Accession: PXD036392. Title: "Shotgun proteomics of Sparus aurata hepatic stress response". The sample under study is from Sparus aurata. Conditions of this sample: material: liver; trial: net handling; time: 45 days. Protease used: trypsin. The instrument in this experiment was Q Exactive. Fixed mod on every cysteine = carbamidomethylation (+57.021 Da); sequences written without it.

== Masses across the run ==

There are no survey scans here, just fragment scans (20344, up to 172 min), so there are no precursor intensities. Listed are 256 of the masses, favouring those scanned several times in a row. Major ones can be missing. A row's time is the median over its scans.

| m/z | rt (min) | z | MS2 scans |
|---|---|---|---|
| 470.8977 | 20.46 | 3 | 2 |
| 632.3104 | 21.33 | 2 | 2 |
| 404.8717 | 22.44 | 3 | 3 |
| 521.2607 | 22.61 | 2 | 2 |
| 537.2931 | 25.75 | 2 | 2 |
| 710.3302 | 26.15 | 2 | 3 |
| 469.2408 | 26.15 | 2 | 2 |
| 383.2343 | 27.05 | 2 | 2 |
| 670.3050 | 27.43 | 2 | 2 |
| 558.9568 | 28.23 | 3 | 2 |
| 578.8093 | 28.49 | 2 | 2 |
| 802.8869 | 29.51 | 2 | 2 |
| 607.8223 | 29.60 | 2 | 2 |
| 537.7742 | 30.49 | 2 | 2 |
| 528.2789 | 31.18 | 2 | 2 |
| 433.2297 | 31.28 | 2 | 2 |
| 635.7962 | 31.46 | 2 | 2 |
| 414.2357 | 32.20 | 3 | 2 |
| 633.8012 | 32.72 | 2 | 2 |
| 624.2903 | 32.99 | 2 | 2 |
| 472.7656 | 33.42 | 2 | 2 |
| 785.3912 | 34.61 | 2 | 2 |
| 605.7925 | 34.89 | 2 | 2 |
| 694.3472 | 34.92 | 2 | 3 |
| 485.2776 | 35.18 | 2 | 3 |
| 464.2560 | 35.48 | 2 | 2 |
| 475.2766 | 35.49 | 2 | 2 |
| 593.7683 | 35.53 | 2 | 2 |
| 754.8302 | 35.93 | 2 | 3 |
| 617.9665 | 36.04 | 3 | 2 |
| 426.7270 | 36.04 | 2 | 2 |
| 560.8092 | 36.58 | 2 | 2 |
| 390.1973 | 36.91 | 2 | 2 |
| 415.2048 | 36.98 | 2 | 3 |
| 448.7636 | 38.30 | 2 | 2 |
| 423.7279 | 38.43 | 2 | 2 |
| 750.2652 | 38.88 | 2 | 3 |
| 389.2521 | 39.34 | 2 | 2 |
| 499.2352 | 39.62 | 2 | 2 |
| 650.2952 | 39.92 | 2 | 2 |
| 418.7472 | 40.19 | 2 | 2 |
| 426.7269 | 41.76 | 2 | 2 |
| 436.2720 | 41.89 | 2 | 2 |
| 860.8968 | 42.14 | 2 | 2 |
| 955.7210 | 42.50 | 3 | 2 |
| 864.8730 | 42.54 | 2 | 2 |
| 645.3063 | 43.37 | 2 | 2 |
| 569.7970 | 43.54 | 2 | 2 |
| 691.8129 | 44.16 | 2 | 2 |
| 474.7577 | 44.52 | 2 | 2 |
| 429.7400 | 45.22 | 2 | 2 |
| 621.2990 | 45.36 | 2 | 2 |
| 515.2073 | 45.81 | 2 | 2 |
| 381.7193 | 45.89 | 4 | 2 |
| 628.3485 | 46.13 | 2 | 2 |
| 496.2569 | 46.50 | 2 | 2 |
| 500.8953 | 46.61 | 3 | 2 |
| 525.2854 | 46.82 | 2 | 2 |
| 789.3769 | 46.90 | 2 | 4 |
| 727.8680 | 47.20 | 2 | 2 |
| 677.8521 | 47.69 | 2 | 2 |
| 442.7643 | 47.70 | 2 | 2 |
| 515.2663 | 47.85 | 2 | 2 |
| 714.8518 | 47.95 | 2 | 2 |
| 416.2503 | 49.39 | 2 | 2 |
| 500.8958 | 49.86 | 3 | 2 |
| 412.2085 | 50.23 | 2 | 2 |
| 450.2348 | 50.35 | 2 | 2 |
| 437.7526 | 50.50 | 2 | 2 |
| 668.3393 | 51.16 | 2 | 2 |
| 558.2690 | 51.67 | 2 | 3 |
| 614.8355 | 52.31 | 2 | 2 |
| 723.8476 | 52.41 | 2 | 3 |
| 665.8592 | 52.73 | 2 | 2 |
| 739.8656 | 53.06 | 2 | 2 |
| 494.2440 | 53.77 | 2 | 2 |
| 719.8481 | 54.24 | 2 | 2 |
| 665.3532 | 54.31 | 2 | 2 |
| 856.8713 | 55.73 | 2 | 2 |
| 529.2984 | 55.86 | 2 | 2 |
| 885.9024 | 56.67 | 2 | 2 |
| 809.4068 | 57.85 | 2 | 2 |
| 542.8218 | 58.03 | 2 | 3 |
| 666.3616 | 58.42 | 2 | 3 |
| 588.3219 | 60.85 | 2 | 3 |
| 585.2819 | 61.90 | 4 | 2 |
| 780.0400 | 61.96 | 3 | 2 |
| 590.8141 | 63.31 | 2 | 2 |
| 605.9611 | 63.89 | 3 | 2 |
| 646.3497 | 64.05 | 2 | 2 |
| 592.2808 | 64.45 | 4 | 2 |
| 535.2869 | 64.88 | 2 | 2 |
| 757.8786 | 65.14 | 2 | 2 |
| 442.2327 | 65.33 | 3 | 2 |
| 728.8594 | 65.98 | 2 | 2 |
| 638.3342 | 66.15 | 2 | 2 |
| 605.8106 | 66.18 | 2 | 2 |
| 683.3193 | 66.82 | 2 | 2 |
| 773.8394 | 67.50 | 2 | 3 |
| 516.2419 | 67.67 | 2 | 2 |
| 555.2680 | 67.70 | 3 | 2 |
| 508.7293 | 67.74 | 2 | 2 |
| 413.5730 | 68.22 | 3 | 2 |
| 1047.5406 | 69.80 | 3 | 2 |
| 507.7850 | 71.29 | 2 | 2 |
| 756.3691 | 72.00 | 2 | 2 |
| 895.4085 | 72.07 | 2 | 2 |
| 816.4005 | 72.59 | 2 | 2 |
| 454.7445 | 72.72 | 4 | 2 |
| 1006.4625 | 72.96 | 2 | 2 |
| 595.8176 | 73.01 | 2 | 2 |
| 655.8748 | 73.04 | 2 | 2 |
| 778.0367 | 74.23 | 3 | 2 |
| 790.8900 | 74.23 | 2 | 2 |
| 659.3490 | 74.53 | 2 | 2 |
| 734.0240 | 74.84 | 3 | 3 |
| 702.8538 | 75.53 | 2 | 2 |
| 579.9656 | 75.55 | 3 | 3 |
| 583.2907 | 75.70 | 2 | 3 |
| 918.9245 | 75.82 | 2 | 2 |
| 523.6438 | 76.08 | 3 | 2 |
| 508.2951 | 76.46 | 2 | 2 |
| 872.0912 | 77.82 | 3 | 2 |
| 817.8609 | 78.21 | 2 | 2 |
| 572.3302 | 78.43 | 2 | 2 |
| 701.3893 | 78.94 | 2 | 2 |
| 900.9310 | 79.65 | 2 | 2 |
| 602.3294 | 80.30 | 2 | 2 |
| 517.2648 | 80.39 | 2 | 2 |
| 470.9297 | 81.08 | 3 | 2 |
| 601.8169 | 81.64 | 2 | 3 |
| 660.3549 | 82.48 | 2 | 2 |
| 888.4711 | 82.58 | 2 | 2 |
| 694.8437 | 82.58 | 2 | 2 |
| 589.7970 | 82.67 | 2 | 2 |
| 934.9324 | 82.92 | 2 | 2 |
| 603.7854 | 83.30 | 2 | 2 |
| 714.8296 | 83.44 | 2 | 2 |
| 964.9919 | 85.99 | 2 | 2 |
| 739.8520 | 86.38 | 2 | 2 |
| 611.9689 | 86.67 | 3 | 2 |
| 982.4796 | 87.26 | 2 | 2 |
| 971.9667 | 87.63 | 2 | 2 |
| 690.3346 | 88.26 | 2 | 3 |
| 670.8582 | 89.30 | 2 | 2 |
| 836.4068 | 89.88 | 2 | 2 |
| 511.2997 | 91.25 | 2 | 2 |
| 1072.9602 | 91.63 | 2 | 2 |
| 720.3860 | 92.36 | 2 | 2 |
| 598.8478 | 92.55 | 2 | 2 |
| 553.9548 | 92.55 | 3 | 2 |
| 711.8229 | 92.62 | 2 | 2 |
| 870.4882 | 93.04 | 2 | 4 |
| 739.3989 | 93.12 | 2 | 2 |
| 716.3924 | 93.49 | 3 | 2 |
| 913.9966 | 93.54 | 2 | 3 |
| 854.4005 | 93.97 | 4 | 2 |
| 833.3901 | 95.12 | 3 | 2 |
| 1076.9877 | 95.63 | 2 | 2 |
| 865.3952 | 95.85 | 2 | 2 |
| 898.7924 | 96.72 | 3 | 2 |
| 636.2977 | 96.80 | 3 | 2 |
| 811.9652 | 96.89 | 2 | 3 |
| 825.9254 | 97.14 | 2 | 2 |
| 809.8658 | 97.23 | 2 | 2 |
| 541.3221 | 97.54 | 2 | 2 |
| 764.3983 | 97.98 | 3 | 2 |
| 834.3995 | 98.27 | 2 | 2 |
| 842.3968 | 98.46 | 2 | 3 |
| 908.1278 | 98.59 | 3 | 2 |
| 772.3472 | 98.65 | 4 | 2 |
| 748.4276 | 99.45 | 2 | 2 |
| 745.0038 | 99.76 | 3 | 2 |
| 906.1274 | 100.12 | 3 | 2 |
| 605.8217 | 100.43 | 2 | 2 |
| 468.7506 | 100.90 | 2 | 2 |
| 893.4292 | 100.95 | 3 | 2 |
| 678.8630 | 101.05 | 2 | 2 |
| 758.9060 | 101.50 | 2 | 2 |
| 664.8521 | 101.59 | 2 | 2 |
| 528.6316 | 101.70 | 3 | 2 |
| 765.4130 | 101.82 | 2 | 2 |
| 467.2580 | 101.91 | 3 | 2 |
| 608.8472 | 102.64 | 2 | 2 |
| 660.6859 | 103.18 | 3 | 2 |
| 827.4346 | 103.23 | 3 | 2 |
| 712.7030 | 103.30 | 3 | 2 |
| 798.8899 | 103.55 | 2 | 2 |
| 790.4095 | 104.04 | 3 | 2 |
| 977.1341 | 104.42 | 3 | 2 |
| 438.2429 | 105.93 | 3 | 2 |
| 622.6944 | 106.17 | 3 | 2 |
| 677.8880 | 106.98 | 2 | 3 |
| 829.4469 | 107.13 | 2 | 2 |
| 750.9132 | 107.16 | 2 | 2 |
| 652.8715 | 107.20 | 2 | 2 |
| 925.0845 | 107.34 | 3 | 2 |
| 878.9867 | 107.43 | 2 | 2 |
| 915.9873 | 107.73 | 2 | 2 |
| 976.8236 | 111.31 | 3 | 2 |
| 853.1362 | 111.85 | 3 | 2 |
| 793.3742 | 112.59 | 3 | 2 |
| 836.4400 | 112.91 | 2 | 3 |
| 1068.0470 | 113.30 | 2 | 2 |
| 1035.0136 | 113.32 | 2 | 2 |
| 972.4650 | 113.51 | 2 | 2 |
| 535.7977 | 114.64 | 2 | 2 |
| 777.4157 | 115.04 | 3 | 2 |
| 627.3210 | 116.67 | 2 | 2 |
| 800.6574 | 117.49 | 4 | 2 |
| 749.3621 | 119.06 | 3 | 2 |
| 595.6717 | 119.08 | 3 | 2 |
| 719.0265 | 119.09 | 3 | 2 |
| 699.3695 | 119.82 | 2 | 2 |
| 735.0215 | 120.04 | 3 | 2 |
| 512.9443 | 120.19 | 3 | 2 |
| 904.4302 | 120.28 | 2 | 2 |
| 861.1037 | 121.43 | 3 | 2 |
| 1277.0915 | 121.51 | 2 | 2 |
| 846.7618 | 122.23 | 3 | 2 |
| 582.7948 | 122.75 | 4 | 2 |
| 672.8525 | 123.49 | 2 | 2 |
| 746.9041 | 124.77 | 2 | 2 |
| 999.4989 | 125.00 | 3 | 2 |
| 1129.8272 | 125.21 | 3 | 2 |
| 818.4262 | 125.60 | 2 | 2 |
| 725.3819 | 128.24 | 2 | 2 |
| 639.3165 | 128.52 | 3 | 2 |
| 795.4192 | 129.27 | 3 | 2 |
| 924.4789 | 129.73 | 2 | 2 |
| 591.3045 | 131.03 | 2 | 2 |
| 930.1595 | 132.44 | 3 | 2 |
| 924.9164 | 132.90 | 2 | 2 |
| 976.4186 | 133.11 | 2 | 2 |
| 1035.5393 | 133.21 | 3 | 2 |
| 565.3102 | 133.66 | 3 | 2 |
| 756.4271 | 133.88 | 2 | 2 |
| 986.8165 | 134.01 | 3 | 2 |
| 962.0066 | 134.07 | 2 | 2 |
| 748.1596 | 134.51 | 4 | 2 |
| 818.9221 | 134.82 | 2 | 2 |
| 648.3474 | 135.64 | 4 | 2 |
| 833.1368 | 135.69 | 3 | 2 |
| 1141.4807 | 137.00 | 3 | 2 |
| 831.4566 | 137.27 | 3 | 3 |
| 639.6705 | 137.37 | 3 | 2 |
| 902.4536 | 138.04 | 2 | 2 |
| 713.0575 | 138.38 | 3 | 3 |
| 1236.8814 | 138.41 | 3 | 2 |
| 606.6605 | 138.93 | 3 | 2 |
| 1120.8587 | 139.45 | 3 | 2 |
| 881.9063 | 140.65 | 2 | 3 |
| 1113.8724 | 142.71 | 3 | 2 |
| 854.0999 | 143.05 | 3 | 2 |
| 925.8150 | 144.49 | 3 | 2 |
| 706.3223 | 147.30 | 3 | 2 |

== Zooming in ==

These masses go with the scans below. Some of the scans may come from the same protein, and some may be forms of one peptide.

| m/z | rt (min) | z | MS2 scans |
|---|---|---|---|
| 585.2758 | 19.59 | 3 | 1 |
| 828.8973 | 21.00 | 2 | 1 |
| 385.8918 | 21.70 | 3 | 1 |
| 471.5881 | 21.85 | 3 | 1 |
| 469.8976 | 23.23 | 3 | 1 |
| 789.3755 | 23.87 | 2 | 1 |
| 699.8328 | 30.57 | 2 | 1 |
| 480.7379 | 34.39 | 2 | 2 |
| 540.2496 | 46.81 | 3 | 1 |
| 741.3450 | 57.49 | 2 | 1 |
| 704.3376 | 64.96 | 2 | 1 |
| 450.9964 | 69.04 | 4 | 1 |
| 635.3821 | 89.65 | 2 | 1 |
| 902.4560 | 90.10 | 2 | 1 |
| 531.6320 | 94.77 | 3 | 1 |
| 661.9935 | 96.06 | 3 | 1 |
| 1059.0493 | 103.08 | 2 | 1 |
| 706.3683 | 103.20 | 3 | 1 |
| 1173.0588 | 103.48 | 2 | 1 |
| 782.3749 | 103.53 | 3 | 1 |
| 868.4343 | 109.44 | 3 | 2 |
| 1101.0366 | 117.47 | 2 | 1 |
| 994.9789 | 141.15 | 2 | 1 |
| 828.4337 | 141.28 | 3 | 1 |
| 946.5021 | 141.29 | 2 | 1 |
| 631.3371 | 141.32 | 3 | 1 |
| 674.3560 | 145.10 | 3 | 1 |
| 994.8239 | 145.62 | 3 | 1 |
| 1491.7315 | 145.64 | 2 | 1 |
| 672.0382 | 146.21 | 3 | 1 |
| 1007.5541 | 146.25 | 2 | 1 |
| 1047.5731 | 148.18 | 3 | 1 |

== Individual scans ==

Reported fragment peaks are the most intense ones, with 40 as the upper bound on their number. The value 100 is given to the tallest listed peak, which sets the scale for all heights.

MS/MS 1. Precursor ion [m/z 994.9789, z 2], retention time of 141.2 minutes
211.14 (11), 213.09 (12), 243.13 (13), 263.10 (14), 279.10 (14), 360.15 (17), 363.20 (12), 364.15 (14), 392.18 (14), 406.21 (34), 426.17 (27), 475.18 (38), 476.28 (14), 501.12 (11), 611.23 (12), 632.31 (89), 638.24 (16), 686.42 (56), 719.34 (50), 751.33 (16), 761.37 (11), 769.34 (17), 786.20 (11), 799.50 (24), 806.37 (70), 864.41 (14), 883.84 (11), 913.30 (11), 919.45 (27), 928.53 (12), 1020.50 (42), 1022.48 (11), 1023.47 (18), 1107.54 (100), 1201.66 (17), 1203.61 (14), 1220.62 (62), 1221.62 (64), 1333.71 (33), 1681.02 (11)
Annotated peaks: y3 (406.21); y5 (632.31); y6 (719.34); y7 (806.37); y8 (919.45); y9 (1020.50); y10 (1107.54); y11 (1220.62); y12 (1333.71); b6 (769.34); b2-H2O (213.09); b3-H2O (360.15); b4-H2O (475.18); b5-H2O (638.24); b6-H2O (751.33); b7-H2O (864.41); internal-FD (263.10); internal-DY (279.10); internal-TFD (364.15); internal-DYL (392.18); internal-FDY (426.17); y11 isotope (1221.62)
Top hit: ETFDYLLSTLSSPECVK - 0.99
Source protein: D-amino-acid oxidase (DAO, A0A671X9M5)

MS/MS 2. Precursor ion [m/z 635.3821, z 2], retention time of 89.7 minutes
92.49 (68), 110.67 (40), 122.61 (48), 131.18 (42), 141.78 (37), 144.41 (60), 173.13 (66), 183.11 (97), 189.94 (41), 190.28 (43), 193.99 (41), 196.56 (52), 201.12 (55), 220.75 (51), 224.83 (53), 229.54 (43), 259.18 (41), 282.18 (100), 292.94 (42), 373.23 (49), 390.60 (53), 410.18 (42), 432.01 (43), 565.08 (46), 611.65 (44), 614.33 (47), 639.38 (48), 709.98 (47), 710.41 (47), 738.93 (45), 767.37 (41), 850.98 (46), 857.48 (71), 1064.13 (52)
Annotated peaks: y6 (639.38); y7 (710.41); y8 (857.48); b2 (201.12); b2-H2O (183.11); b3-H2O (282.18); a2 (173.13)
Top hit: VTVLFAGQPIPK - 0.90
Source protein: Filamin B (FLNB, A0A671XU40)

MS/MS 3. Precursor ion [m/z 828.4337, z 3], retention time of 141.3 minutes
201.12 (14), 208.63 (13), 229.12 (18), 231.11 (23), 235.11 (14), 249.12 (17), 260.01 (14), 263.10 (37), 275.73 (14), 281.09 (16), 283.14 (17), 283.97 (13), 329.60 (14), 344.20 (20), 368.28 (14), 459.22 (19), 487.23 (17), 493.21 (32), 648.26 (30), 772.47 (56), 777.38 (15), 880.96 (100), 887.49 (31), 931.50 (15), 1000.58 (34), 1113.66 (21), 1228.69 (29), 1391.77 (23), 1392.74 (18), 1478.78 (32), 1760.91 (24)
Annotated peaks: y7 (772.47); y8 (887.49); y9 (1000.58); y10 (1113.66); y11 (1228.69); y13 (1478.78); y16 (1760.91); y16 2+ (880.96); b2 (263.10); b4-H2O (493.21); a2 (235.11); internal-DL-CO (201.12); internal-DL (229.12); internal-FT-H2O (231.11); internal-FT (249.12); internal-PGQ (283.14); internal-PGQSYD (648.26)
Top hit: FDFTLVPGQSYDLLDTGTLRPK - 0.90
Source protein: Cholesterol 24-hydroxylase (A0A2R2UL06)

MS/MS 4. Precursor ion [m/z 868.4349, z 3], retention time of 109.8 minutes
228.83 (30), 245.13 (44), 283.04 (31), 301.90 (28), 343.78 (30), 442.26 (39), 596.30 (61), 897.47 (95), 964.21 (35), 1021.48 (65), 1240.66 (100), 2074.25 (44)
Annotated peaks: y6 (596.30); y9 (897.47); y12 (1240.66); b9 (1021.48); internal-FP (245.13)
Top hit: GQNSFRPSFPASSPFVTTVGGTSFK - 0.60
Source protein: Tripeptidyl-peptidase 1 (TPP1, A0A671XNG4), if the peptide is right

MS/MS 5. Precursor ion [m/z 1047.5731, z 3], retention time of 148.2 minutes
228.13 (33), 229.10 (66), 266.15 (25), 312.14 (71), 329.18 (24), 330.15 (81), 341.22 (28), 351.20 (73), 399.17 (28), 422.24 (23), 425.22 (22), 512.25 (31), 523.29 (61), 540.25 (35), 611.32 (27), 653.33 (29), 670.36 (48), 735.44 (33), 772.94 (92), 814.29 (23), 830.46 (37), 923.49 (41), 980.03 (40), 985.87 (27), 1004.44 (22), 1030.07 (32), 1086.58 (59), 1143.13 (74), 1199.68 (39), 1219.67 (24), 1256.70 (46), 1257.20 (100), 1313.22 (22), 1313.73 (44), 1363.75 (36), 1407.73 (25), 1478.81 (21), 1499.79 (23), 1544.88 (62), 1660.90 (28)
Annotated peaks: y3 (351.20); y4 (422.24); y5 (523.29); y7 (735.44); y15 (1544.88); y15 2+ (772.94); y16 2+ (830.46); y18 2+ (923.49); y19 2+ (980.03); y21 2+ (1086.58); y22 2+ (1143.13); y23 2+ (1199.68); y24 2+ (1256.70); y25 2+ (1313.22); y26 2+ (1363.75); y13-H2O (1313.73); b3-H2O (266.15); b6-H2O (611.32); internal-IN (228.13); internal-PM (229.10); internal-PMT-H2O (312.14); internal-TIN (329.18); internal-PMT (330.15); internal-INL (341.22); internal-PMTINL (670.36); y24 2+ isotope (1257.20)
Top hit: VSPMTINLINVLADN(deam)GRLPLTGDVITAFGK - 0.90
Source protein: ATP synthase peripheral stalk subunit OSCP, mitochondrial (ATP5O, A0A0F6MX75)

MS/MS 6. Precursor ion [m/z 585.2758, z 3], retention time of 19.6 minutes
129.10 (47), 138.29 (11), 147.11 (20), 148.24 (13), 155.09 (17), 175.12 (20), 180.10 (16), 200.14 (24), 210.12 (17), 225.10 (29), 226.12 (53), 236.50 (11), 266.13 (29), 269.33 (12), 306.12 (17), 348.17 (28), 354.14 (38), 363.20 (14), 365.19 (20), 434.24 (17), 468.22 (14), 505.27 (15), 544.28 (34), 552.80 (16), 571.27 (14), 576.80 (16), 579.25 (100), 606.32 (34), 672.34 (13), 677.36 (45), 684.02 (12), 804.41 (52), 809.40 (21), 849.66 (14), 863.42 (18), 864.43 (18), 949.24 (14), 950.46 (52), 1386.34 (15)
Annotated peaks: y1 (175.12); y3 (363.20); y4 (434.24); y5 (505.27); y6 (606.32); y7 (677.36); y9 (863.42); y10 (950.46); b2 (225.10); b3 (354.14); b5 (579.25); y9 isotope (864.43)
Top hit: HSEPQPQSGEATAATSR - 0.99
Source protein: Glycosylated lysosomal membrane protein (glmp, A0A671UIY0)

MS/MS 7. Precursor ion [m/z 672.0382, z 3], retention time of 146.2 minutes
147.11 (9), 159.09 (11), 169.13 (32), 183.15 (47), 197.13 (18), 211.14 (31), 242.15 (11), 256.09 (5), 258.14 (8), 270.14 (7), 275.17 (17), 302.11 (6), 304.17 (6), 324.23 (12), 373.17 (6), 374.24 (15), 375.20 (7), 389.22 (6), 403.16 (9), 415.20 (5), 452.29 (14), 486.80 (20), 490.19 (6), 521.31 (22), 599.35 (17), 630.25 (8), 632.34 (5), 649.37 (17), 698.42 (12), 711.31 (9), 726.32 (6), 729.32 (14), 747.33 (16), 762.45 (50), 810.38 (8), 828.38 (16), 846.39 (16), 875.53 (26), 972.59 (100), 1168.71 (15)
Annotated peaks: y1 (147.11); y3 (275.17); y4 (374.24); y5 (521.31); y6 (649.37); y7 (762.45); y8 (875.53); y9 (972.59); y9 2+ (486.80); y11 (1168.71); b7 (747.33); b8 (846.39); y3-NH3 (258.14); y6-NH3 (632.34); b3-H2O (270.14); b7-H2O (729.32); b8-H2O (828.38); internal-VP-CO (169.13); internal-PL-CO (183.15); internal-VP (197.13); internal-PL (211.14); internal-LQ (242.15); internal-WD (302.11); internal-FVG (304.17); internal-PLL (324.23); internal-DTGV (373.17); internal-QFV (375.20); internal-LQF (389.22); internal-TWD (403.16); internal-PLLQ (452.29); internal-STWD (490.19); internal-PLLQF (599.35); internal-PLLQFV (698.42); imm. W (159.09)
Top hit: VSTWDTGVPVPLLQFVGAK - 0.99
Source protein: 2-oxoadipate dehydrogenase complex component E1 (DHTKD1, A0A671UUT2)

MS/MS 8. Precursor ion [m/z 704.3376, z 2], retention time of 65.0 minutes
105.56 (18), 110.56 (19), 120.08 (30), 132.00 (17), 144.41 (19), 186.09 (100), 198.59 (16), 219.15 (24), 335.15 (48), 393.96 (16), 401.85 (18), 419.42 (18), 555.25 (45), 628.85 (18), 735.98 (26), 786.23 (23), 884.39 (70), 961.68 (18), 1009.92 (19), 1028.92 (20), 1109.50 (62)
Annotated peaks: y2 (335.15); y7 (884.39); y9 (1109.50); y9 2+ (555.25); b2 (186.09); imm. F (120.08)
Top hit: ANIPQSFTVDCR - 0.90
Source protein: Filamin B (FLNB, A0A671XU40)

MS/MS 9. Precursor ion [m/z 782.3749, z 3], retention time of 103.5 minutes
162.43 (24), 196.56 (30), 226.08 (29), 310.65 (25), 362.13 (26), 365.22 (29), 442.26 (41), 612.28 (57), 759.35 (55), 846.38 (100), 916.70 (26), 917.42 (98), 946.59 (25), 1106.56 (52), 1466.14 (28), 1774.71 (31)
Annotated peaks: y3 (365.22); y5 (612.28); y6 (759.35); y7 (846.38); y8 (917.42)
Top hit: LPTLSVSASSGGENQASFSCFAK - 0.60
Source protein: Ig-like domain-containing protein (A0A671USN8), if the peptide is right

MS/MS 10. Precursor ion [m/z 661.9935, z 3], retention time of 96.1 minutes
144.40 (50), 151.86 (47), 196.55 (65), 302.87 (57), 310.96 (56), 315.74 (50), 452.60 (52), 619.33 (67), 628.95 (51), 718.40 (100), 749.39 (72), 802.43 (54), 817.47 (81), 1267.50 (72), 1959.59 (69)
Annotated peaks: y5 (619.33); y6 (718.40); y7 (817.47); b8 (749.39)
Top hit: VHSPSGALEECVVTELEK - 0.60
Source protein: Filamin B (FLNB, A0A671XU40), if the peptide is right

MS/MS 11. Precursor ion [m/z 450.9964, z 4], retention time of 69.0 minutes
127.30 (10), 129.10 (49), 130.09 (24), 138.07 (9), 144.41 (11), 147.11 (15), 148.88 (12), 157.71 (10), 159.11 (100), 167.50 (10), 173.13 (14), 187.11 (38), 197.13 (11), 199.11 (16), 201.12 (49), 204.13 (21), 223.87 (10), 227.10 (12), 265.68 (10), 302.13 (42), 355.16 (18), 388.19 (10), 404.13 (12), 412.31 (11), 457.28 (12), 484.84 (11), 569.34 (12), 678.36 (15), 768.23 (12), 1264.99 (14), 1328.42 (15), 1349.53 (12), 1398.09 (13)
Annotated peaks: y1 (147.11); y2 (204.13); y3 2+ (159.11); y6 (678.36); b2 (187.11); b3 (302.13); y1-H2O (129.10); y1-NH3 (130.09); internal-PEQ (355.16)
Top hit: SVDIPEQIQLHSHLGK - 0.90
Source protein: 2-oxoadipate dehydrogenase complex component E1 (DHTKD1, A0A671UUT2)

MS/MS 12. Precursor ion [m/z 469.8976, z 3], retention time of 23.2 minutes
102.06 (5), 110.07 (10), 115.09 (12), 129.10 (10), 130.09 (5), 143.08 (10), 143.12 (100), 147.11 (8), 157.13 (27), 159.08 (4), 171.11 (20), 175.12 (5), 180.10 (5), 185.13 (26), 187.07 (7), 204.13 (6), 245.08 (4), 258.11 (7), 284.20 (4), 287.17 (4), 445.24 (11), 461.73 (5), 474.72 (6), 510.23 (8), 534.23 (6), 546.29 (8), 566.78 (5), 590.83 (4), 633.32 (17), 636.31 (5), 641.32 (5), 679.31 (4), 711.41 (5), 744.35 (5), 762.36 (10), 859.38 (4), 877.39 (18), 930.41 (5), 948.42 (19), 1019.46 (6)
Annotated peaks: none
Top hit: no confident match

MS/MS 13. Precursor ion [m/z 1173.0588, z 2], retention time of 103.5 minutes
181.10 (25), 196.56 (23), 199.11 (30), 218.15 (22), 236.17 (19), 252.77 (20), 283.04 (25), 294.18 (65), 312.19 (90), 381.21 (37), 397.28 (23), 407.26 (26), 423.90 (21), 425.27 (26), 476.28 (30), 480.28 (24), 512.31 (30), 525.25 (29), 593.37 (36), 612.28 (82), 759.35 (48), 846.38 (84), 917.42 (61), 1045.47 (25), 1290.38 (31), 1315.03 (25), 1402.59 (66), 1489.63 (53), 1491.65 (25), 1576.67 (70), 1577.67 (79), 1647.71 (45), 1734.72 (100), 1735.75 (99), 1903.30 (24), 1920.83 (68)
Annotated peaks: y2 (218.15); y4 (525.25); y5 (612.28); y6 (759.35); y7 (846.38); y8 (917.42); y9 (1045.47); y13 (1402.59); y14 (1489.63); y15 (1576.67); y16 (1647.71); y17 (1734.72); y19 (1920.83); b3 (312.19); b4 (425.27); b5 (512.31); b3-H2O (294.18); b4-H2O (407.26); b6-H2O (593.37); a4 (397.28); internal-PT-H2O (181.10); internal-PT (199.11); y15 isotope (1577.67)
Top hit: LPTLSVSASSGGENQASFSCFAK - 0.99
Source protein: Ig-like domain-containing protein (A0A671USN8)

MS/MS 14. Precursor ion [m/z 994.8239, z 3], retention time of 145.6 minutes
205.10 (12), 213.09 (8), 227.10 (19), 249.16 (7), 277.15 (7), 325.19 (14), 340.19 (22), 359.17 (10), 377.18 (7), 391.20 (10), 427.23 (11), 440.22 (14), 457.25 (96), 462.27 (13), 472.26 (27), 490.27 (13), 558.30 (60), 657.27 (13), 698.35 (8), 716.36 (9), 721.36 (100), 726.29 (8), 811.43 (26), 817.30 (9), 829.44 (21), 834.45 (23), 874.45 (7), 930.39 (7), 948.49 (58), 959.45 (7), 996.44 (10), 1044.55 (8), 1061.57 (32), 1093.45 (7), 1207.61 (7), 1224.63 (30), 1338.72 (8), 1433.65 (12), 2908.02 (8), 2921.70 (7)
Annotated peaks: y4 (457.25); y5 (558.30); y6 (721.36); y7 (834.45); y8 (948.49); y9 (1061.57); y10 (1224.63); b2 (205.10); b4 (377.18); b5 (490.27); b7 (716.36); b8 (829.44); y4-NH3 (440.22); y9-NH3 (1044.55); y10-NH3 (1207.61); b4-H2O (359.17); b5-H2O (472.26); b7-H2O (698.35); b8-H2O (811.43); a5 (462.27); internal-PD (213.09); internal-PE (227.10); internal-LY-CO (249.16); internal-LY (277.15); internal-LPE (340.19); internal-YLN (391.20); internal-PDISED (657.27)
Top hit: FGATLPEIPDISEDCLYLNIYTPANR - 0.90
Source protein: Carboxylesterase type B domain-containing protein (A0A671U713)

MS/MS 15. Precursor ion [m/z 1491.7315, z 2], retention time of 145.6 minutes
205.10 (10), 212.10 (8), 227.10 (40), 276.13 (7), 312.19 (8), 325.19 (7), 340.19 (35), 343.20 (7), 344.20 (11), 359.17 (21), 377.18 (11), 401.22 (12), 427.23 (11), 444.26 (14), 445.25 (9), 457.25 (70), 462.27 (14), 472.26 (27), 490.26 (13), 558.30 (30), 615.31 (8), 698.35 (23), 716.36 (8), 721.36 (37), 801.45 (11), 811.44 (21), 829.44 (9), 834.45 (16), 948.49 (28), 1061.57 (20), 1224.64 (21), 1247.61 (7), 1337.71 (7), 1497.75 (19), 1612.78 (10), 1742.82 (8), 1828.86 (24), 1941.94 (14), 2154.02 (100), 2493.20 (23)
Same neutral mass as scan 14, in a different charge state and at about the same time. The peaks in common include scan 14's b8, y4, y5, y6, y7, y8, y9 and y10.
Annotated peaks: y4 (457.25); y5 (558.30); y6 (721.36); y7 (834.45); y8 (948.49); y9 (1061.57); y10 (1224.64); y11 (1337.71); y12 (1497.75); y13 (1612.78); y15 (1828.86); y16 (1941.94); y18 (2154.02); y21 (2493.20); b2 (205.10); b3 (276.13); b4 (377.18); b5 (490.26); b7 (716.36); b8 (829.44); b4-H2O (359.17); b5-H2O (472.26); b7-H2O (698.35); b8-H2O (811.44); a5 (462.27); a8 (801.45); internal-PE (227.10); internal-TLP (312.19); internal-LPE (340.19); internal-GATL (343.20)
Top hit: FGATLPEIPDISEDCLYLNIYTPANR - 0.99
Source protein: Carboxylesterase type B domain-containing protein (A0A671U713)

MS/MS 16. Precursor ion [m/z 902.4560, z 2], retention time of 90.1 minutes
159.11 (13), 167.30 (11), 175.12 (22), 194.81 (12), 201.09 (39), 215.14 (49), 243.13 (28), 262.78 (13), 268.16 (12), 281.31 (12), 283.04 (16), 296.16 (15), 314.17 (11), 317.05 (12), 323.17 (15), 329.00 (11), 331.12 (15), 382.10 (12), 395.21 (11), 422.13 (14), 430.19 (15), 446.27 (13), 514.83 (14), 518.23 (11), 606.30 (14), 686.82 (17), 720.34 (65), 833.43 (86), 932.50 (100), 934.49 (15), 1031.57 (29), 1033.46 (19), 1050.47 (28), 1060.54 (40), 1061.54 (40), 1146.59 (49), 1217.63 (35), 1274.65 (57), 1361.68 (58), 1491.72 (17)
Annotated peaks: y1 (175.12); y4 (446.27); y5 (606.30); y6 (720.34); y7 (833.43); y8 (932.50); y9 (1031.57); y10 (1146.59); y11 (1217.63); y12 (1274.65); y13 (1361.68); b2 (243.13); b3 (314.17); b3-H2O (296.16); a2 (215.14); internal-AE (201.09); internal-SGAD (331.12)
Top hit: ELAESGADVVINCTGIR - 0.90
Source protein: D-amino-acid oxidase (DAO, A0A671X9M5)

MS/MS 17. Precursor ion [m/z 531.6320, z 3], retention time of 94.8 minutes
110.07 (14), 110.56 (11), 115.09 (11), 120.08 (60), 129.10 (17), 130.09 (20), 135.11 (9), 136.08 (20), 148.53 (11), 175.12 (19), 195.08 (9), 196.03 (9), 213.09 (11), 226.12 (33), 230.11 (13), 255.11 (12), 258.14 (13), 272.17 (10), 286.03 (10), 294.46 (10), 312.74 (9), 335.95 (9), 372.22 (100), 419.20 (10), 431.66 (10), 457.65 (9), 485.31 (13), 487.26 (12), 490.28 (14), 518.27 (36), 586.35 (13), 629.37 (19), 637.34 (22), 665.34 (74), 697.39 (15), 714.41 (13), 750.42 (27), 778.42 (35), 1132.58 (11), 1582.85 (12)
Annotated peaks: y3 (372.22); y4 (485.31); y5 (586.35); y6 (714.41); b3 (419.20); b4 (518.27); b5 (665.34); b6 (778.42); y1-H2O (129.10); y1-NH3 (130.09); y2-NH3 (258.14); y6-NH3 (697.39); b2-NH3 (255.11); a4 (490.28); a5 (637.34); a6 (750.42); internal-PQ (226.12); internal-TQ (230.11); imm. F (120.08)
Top hit: DRFVFLTQTLPQK - 0.99
Source protein: Carboxylesterase type B domain-containing protein (A0A671U713)

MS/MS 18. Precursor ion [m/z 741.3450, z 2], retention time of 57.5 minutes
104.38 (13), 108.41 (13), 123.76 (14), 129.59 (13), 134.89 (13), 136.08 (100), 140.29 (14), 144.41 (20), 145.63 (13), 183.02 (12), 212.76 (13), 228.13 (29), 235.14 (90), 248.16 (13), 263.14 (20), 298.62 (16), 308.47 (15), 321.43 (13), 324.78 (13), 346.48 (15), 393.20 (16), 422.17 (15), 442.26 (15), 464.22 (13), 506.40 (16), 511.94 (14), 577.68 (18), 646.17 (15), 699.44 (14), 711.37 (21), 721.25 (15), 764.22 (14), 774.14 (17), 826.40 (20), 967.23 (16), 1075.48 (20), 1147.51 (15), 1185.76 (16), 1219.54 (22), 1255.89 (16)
Annotated peaks: y2 (248.16); y6 (711.37); y7 (826.40); y8 2+ (464.22); y10 (1219.54); b2 (263.14); a2 (235.14); imm. Y (136.08)
Top hit: YVEYTDNTFTTK - 0.90
Source protein: Hephaestin (CP, A0A671YT73)

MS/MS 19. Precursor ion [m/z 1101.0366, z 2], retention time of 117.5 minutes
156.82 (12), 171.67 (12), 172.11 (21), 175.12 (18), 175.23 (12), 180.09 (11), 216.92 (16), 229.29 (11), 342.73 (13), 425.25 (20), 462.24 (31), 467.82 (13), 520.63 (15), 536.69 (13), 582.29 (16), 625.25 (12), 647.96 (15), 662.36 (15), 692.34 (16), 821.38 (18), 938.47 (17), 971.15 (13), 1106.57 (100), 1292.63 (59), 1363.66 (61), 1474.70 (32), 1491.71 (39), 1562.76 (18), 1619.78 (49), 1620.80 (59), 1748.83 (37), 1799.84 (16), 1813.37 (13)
Annotated peaks: y1 (175.12); y3 (462.24); y5 (662.36); y7 (938.47); y9 (1106.57); y11 (1292.63); y12 (1363.66); y13 (1491.71); y14 (1562.76); y15 (1619.78); y16 (1748.83); b7 (582.29); y13-NH3 (1474.70); b9-H2O (692.34); b10-NH3 (821.38); y15 isotope (1620.80)
Top hit: AGGPGLEGAQAGEPAEFSIWTR - 0.99
Source protein: Filamin B (FLNB, A0A671XU40)

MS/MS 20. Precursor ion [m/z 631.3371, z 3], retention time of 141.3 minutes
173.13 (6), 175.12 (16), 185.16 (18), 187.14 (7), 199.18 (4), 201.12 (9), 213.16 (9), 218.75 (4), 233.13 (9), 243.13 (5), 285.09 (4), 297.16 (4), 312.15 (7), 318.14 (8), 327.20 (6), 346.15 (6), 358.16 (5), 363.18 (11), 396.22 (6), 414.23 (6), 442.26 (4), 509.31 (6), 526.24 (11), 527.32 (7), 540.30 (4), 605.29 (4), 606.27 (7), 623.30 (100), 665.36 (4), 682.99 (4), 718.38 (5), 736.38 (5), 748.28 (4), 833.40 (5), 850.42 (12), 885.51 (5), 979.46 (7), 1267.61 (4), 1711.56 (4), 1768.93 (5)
Annotated peaks: y1 (175.12); y3 (363.18); y4 (526.24); y5 (623.30); y5 2+ (312.15); y6 (736.38); y7 (850.42); y8 (979.46); b2 (213.16); b3 (327.20); b4 (414.23); b5 (527.32); y3-NH3 (346.15); y5-NH3 (606.27); y7-NH3 (833.40); b4-H2O (396.22); b5-H2O (509.31); a2 (185.16); internal-SI-CO (173.13); internal-SI (201.12); internal-LE (243.13); internal-PYG (318.14)
Top hit: VLNSIVSSLENIPYGMR - 0.99
Source protein: IQ motif containing GTPase activating protein 2 (IQGAP2, A0A671TM12)

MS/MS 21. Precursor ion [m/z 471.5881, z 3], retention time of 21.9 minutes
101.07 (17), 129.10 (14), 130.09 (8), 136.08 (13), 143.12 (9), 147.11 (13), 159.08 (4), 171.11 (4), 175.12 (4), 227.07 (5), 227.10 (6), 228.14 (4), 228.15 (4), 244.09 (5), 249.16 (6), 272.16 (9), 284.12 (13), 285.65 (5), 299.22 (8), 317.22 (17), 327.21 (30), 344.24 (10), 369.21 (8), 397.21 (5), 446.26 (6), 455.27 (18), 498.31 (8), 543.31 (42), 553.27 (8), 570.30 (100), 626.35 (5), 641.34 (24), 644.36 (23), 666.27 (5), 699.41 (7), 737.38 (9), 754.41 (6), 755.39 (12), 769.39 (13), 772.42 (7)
Annotated peaks: y1 (147.11); y3 (317.22); y4 (446.26); y5 (543.31); y5 2+ (272.16); y6 (644.36); y7 (772.42); b2 (228.15); b3 (327.21); b4 (455.27); b4 2+ (228.14); b5 (570.30); b5 2+ (285.65); b6 (641.34); b7 (769.39); y1-H2O (129.10); y1-NH3 (130.09); y6-H2O (626.35); y7-H2O (754.41); y7-NH3 (755.39); b5-NH3 (553.27); a3 (299.22); internal-AV-CO (143.12); internal-AV (171.11); internal-PE (227.10); internal-QD (244.09); internal-PEG (284.12); internal-PEGL (397.21); imm. Q (101.07)
Top hit: RAVQDAQTPEGLK - 0.99
Source protein: IQ motif containing GTPase activating protein 2 (IQGAP2, A0A671TM12)

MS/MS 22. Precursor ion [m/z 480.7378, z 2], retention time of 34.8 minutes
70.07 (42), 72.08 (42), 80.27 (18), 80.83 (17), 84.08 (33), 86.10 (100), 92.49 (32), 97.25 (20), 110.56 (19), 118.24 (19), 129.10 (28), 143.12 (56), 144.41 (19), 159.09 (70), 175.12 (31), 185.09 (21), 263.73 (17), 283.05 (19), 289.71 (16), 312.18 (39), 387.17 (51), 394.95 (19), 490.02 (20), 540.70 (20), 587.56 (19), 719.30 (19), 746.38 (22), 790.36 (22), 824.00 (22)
Annotated peaks: none
Top hit: unknown

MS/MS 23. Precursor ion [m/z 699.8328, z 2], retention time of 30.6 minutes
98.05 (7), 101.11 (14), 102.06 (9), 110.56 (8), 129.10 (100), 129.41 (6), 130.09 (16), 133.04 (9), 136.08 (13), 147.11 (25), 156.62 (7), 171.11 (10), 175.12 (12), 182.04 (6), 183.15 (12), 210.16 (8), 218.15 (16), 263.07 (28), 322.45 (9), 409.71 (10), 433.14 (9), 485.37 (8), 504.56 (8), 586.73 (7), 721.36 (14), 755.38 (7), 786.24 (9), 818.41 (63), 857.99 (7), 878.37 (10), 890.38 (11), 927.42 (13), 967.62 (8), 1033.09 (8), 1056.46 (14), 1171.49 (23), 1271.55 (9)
Annotated peaks: y1 (147.11); y2 (218.15); y6 (755.38); y8 (927.42); y9 (1056.46); y10 (1171.49); y1-H2O (129.10); y1-NH3 (130.09); b2-H2O (210.16); b8-H2O (890.38); a1 (101.11); imm. E (102.06); imm. C(cam) (133.04); imm. Y (136.08)
Top hit: KVDEGDYTCIAK - 0.99
Source protein: Neural cell adhesion molecule 1a (NCAM1, A0A671VUH6)

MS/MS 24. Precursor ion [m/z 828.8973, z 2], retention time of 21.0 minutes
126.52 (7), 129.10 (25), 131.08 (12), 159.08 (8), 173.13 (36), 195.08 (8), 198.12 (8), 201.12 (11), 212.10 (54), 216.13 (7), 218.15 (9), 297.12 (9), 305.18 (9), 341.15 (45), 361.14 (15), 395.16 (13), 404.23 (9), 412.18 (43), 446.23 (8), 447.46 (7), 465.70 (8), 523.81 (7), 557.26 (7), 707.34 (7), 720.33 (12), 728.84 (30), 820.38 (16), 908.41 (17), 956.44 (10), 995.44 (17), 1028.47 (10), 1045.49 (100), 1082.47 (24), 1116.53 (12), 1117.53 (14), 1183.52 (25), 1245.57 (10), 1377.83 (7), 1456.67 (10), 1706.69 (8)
Annotated peaks: y2 (218.15); y3 (305.18); y8 (820.38); y10 (1045.49); y11 (1116.53); y12 (1245.57); y14 (1456.67); y14 2+ (728.84); b2 (201.12); y10-NH3 (1028.47); y14-NH3 2+ (720.33); a2 (173.13); internal-PNE (341.15); internal-PNEA (412.18); y11 isotope (1117.53)
Top hit: TVPNEAPQTNGNESKA - 0.90
Source protein: Neural cell adhesion molecule 1a (NCAM1, A0A671VUH6)

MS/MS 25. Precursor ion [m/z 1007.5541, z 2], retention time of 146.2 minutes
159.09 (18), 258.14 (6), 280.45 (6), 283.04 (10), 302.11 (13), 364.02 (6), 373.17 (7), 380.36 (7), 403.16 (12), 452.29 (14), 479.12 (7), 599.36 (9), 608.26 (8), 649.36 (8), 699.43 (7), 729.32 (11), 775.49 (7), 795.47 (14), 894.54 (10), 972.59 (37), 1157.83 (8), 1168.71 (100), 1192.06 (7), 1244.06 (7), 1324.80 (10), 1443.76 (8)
Same neutral mass as scan 7, in a different charge state and at about the same time. Recurring here: scan 7's y6, y9 and y11.
Annotated peaks: y6 (649.36); y9 (972.59); y11 (1168.71); y13 (1324.80); y3-NH3 (258.14); b7-H2O (729.32); internal-WD (302.11); internal-DTGV (373.17); internal-TWD (403.16); internal-PLLQ (452.29); internal-PLLQF (599.36); imm. W (159.09)
Top hit: VSTWDTGVPVPLLQFVGAK - 0.60
Source protein: 2-oxoadipate dehydrogenase complex component E1 (DHTKD1, A0A671UUT2), if the peptide is right

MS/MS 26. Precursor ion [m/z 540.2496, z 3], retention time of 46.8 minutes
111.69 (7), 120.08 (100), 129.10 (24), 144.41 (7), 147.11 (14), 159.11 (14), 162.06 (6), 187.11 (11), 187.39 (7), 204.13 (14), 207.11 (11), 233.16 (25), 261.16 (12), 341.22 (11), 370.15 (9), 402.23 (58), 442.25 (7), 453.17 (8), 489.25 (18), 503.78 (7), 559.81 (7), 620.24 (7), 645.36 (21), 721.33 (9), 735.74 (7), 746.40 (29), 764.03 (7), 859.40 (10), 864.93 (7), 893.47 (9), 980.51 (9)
Annotated peaks: y1 (147.11); y4 (489.25); y6 (721.33); b2 (261.16); y1-H2O (129.10); a2 (233.16); internal-HMT (370.15); imm. F (120.08)
Top hit: LFEGENAHMTPMNK - 0.90
Source protein: IQ motif containing GTPase activating protein 2 (IQGAP2, A0A671TM12)
Likely interfering peptide: VSFTGSVPTGK [z=2] - b2 (187.11); y2 (204.13); y4 (402.23); y7 (645.36); y8 (746.40); y9 (893.47); y10 (980.51)

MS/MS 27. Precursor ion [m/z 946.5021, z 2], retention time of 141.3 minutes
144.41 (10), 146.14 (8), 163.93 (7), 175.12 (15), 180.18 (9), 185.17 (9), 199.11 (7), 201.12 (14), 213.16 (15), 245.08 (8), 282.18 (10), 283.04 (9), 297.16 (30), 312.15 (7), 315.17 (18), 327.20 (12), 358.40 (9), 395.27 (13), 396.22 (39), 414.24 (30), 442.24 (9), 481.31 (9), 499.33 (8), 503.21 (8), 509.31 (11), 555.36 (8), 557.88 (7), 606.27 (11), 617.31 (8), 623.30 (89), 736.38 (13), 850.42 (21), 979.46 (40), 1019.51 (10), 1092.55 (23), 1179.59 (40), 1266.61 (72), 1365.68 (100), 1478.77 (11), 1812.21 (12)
The same neutral mass as scan 20, in a different charge state and at about the same time. The peaks in common include scan 20's b2, b3, b4, y1, y5, y6, y7 and y8.
Annotated peaks: y1 (175.12); y5 (623.30); y6 (736.38); y7 (850.42); y8 (979.46); y9 (1092.55); y10 (1179.59); y11 (1266.61); y12 (1365.68); y13 (1478.77); b2 (213.16); b3 (327.20); b4 (414.24); y5-NH3 (606.27); b4-H2O (396.22); b5-H2O (509.31); a2 (185.17); internal-SI (201.12); internal-LNS-H2O (297.16); internal-LNS (315.17)
Top hit: VLNSIVSSLENIPYGMR - 0.99
Source protein: IQ motif containing GTPase activating protein 2 (IQGAP2, A0A671TM12)

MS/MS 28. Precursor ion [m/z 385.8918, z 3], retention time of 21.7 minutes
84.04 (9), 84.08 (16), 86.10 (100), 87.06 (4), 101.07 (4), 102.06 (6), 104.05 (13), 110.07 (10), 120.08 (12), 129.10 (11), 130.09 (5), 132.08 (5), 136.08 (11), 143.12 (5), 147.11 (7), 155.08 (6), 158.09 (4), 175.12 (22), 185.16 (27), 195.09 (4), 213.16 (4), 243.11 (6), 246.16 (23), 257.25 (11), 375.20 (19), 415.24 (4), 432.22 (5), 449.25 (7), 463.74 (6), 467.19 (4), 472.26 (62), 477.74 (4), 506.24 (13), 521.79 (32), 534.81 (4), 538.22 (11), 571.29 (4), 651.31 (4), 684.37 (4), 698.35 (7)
Annotated peaks: y1 (175.12); y2 (246.16); y3 (375.20); y4 (432.22); y7 2+ (415.24); y8 2+ (472.26); y9 2+ (521.79); b2 (213.16); y1-NH3 (158.09); y5-NH3 (571.29); y6-NH3 (684.37); y8-NH3 2+ (463.74); a2 (185.16); internal-NQ (243.11); imm. E-H2O (84.04); imm. L/I (86.10); imm. N (87.06); imm. Q (101.07); imm. E (102.06)
Top hit: LVNQLRGEAR - 0.99
Source protein: MICOS complex subunit MIC60 (IMMT, A0A671VUM2)
Likely interfering peptide: AEHEALMAER [z=3] - b4 (467.19); y4 (506.24); b5 (538.22); b6 (651.31)

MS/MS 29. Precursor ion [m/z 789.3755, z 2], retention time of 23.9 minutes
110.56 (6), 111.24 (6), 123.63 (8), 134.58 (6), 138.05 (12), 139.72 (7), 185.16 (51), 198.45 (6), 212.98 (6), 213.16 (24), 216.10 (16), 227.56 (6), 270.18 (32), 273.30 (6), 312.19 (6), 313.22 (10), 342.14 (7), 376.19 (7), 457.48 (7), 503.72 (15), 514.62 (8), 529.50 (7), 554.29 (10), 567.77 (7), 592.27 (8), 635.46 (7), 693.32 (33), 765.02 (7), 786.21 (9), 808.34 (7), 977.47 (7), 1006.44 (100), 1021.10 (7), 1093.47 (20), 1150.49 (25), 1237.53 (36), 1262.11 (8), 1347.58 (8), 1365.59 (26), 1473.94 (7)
Annotated peaks: y3 (376.19); y5 (592.27); y6 (693.32); y7 (808.34); y9 (1006.44); y9 2+ (503.72); y10 (1093.47); y11 (1150.49); y12 (1237.53); y14 (1365.59); b2 (213.16); b3 (270.18); y14-H2O (1347.58); b7-H2O (554.29); a2 (185.16); internal-GAS (216.10)
Top hit: LVGASGSPTDTSENSR - 0.99
Source protein: Gasdermin Eb (GSDME, A0A671UVK0)

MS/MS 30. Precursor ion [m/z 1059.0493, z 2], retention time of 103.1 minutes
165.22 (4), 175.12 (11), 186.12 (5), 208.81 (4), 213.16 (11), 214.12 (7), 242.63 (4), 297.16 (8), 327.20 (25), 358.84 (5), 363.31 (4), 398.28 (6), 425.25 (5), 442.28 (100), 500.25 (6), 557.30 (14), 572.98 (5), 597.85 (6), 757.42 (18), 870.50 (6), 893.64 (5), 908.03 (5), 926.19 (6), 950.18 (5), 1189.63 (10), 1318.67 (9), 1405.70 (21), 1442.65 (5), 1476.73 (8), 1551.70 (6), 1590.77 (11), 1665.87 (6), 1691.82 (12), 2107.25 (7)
Annotated peaks: y1 (175.12); y4 (442.28); y5 (557.30); y7 (757.42); y8 (870.50); y11 (1189.63); y12 (1318.67); y13 (1405.70); y14 (1476.73); y15 (1590.77); y16 (1691.82); b2 (213.16); b3 (327.20); y4-NH3 (425.25); internal-VN-CO (186.12); internal-VN (214.12)
Top hit: LVNVTNASEMSTLTVDPAVR - 0.99
Source protein: Filamin B (FLNB, A0A671XU40)

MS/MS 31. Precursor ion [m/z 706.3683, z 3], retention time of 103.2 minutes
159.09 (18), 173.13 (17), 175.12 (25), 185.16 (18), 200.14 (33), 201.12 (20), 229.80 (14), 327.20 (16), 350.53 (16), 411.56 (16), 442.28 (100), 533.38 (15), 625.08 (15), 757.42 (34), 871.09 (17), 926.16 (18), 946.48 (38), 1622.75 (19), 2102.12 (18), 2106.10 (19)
The same neutral mass as scan 30, in a different charge state and at about the same time. Recurring here: scan 30's b3, y1, y4 and y7.
Annotated peaks: y1 (175.12); y4 (442.28); y7 (757.42); b3 (327.20); a2 (185.16)
Top hit: LVNVTNASEMSTLTVDPAVR - 0.60
Source protein: Filamin B (FLNB, A0A671XU40), if the peptide is right

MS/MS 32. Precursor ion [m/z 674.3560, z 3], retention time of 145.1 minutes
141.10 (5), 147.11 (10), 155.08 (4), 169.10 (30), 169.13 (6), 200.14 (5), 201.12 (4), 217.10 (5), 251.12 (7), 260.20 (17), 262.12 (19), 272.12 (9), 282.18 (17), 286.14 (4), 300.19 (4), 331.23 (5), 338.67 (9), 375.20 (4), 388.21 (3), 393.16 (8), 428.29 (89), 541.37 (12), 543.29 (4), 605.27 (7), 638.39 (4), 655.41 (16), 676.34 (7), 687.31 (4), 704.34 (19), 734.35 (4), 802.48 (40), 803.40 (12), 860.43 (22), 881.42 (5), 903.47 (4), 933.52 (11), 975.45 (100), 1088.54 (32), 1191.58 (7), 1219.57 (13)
Annotated peaks: y1 (147.11); y2 (260.20); y3 (331.23); y4 (428.29); y5 (541.37); y6 (655.41); y7 (802.48); y8 (933.52); b5 (605.27); b6 (704.34); b7 (803.40); b8 (860.43); b9 (975.45); b10 (1088.54); b11 (1219.57); y6-NH3 (638.39); b6-NH3 (687.31); a6 (676.34); a11 (1191.58); internal-PA-CO (141.10); internal-PA (169.10); internal-FN (262.12); internal-VGD (272.12); internal-IPA (282.18); internal-GDL (286.14); internal-FNI (375.20); internal-MFN (393.16)
Top hit: DGFREVVGDLMFNIPAIK - 0.99
Source protein: a variant or close relative of Carboxylesterase type B domain-containing protein (A0A671U713)

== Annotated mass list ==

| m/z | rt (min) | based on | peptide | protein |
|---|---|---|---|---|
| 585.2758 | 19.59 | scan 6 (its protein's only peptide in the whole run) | HSEPQPQSGEATAATSR | glmp (rests on one peptide) |
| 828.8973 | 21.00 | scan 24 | TVPNEAPQTNGNESKA | NCAM1 |
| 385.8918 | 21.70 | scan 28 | LVNQLRGEAR | IMMT |
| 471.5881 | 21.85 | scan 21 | RAVQDAQTPEGLK | IQGAP2 |
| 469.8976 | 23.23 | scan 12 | unlabelled | - |
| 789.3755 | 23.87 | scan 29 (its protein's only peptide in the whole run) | LVGASGSPTDTSENSR | GSDME (rests on one peptide) |
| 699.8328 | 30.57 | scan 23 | KVDEGDYTCIAK | NCAM1 |
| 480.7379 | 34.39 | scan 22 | unlabelled | - |
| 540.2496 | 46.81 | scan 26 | LFEGENAHMTPMNK | IQGAP2 |
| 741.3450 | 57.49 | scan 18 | YVEYTDNTFTTK | Hephaestin (A0A671YT73) |
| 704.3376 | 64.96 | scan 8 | ANIPQSFTVDCR | FLNB |
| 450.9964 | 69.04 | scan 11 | SVDIPEQIQLHSHLGK | DHTKD1 |
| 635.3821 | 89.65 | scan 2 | VTVLFAGQPIPK | FLNB |
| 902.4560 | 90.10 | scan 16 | ELAESGADVVINCTGIR | DAO |
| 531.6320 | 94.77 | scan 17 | DRFVFLTQTLPQK | Carboxylesterase type B domain-containing protein (A0A671U713) |
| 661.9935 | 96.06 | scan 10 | VHSPSGALEECVVTELEK (uncertain) | FLNB, if the peptide is right |
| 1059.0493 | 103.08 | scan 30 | LVNVTNASEMSTLTVDPAVR | FLNB |
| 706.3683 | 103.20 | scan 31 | LVNVTNASEMSTLTVDPAVR (uncertain) | FLNB, if the peptide is right |
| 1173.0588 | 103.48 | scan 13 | LPTLSVSASSGGENQASFSCFAK | Ig-like domain-containing protein (A0A671USN8) |
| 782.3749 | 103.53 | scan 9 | LPTLSVSASSGGENQASFSCFAK (uncertain) | Ig-like domain-containing protein (A0A671USN8), if the peptide is right |
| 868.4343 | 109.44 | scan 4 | GQNSFRPSFPASSPFVTTVGGTSFK (uncertain) | TPP1, if the peptide is right |
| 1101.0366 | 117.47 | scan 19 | AGGPGLEGAQAGEPAEFSIWTR | FLNB |
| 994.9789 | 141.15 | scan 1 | ETFDYLLSTLSSPECVK | DAO |
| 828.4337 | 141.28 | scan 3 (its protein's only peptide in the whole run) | FDFTLVPGQSYDLLDTGTLRPK | Cholesterol 24-hydroxylase (A0A2R2UL06) (rests on one peptide) |
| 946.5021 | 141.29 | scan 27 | VLNSIVSSLENIPYGMR | IQGAP2 |
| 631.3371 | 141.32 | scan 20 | VLNSIVSSLENIPYGMR | IQGAP2 |
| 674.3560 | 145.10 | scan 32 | DGFREVVGDLMFNIPAIK | a variant or close relative of Carboxylesterase type B domain-containing protein (A0A671U713) |
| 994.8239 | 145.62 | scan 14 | FGATLPEIPDISEDCLYLNIYTPANR | Carboxylesterase type B domain-containing protein (A0A671U713) |
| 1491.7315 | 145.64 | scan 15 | FGATLPEIPDISEDCLYLNIYTPANR | Carboxylesterase type B domain-containing protein (A0A671U713) |
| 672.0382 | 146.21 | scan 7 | VSTWDTGVPVPLLQFVGAK | DHTKD1 |
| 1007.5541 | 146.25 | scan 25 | VSTWDTGVPVPLLQFVGAK (uncertain) | DHTKD1, if the peptide is right |
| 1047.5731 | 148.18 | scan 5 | VSPMTINLINVLADN(deam)GRLPLTGDVITAFGK | ATP5O |

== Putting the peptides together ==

- Scans 1 and 16: 2 peptides of D-amino-acid oxidase (DAO, A0A671X9M5). These scans cover residues 81-97 and 180-196 of its 356 residues.
- Scans 2, 8, 19 and 30: 4 peptides of Filamin B (FLNB, A0A671XU40). These scans cover residues 326-337, 1434-1445, 2199-2220 and 2477-2496 of its 2605 residues. Scans 10 and 31 may belong here too.
- Scans 7 and 11: 2 peptides of 2-oxoadipate dehydrogenase complex component E1 (DHTKD1, A0A671UUT2). These scans cover residues 524-558 of its 923 residues. Scan 25 may belong here too.
- Scans 14, 15, 17 and 32: 3 peptides of Carboxylesterase type B domain-containing protein (A0A671U713) or of its close relatives.
- Scans 20, 21, 26 and 27: 3 peptides of IQ motif containing GTPase activating protein 2 (IQGAP2, A0A671TM12). These scans cover residues 1147-1163, 1242-1255 and 1431-1443 of its 1662 residues.
- Scans 23 and 24: 2 peptides of Neural cell adhesion molecule 1a (NCAM1, A0A671VUH6). These scans cover residues 297-308 and 1009-1024 of its 1024 residues.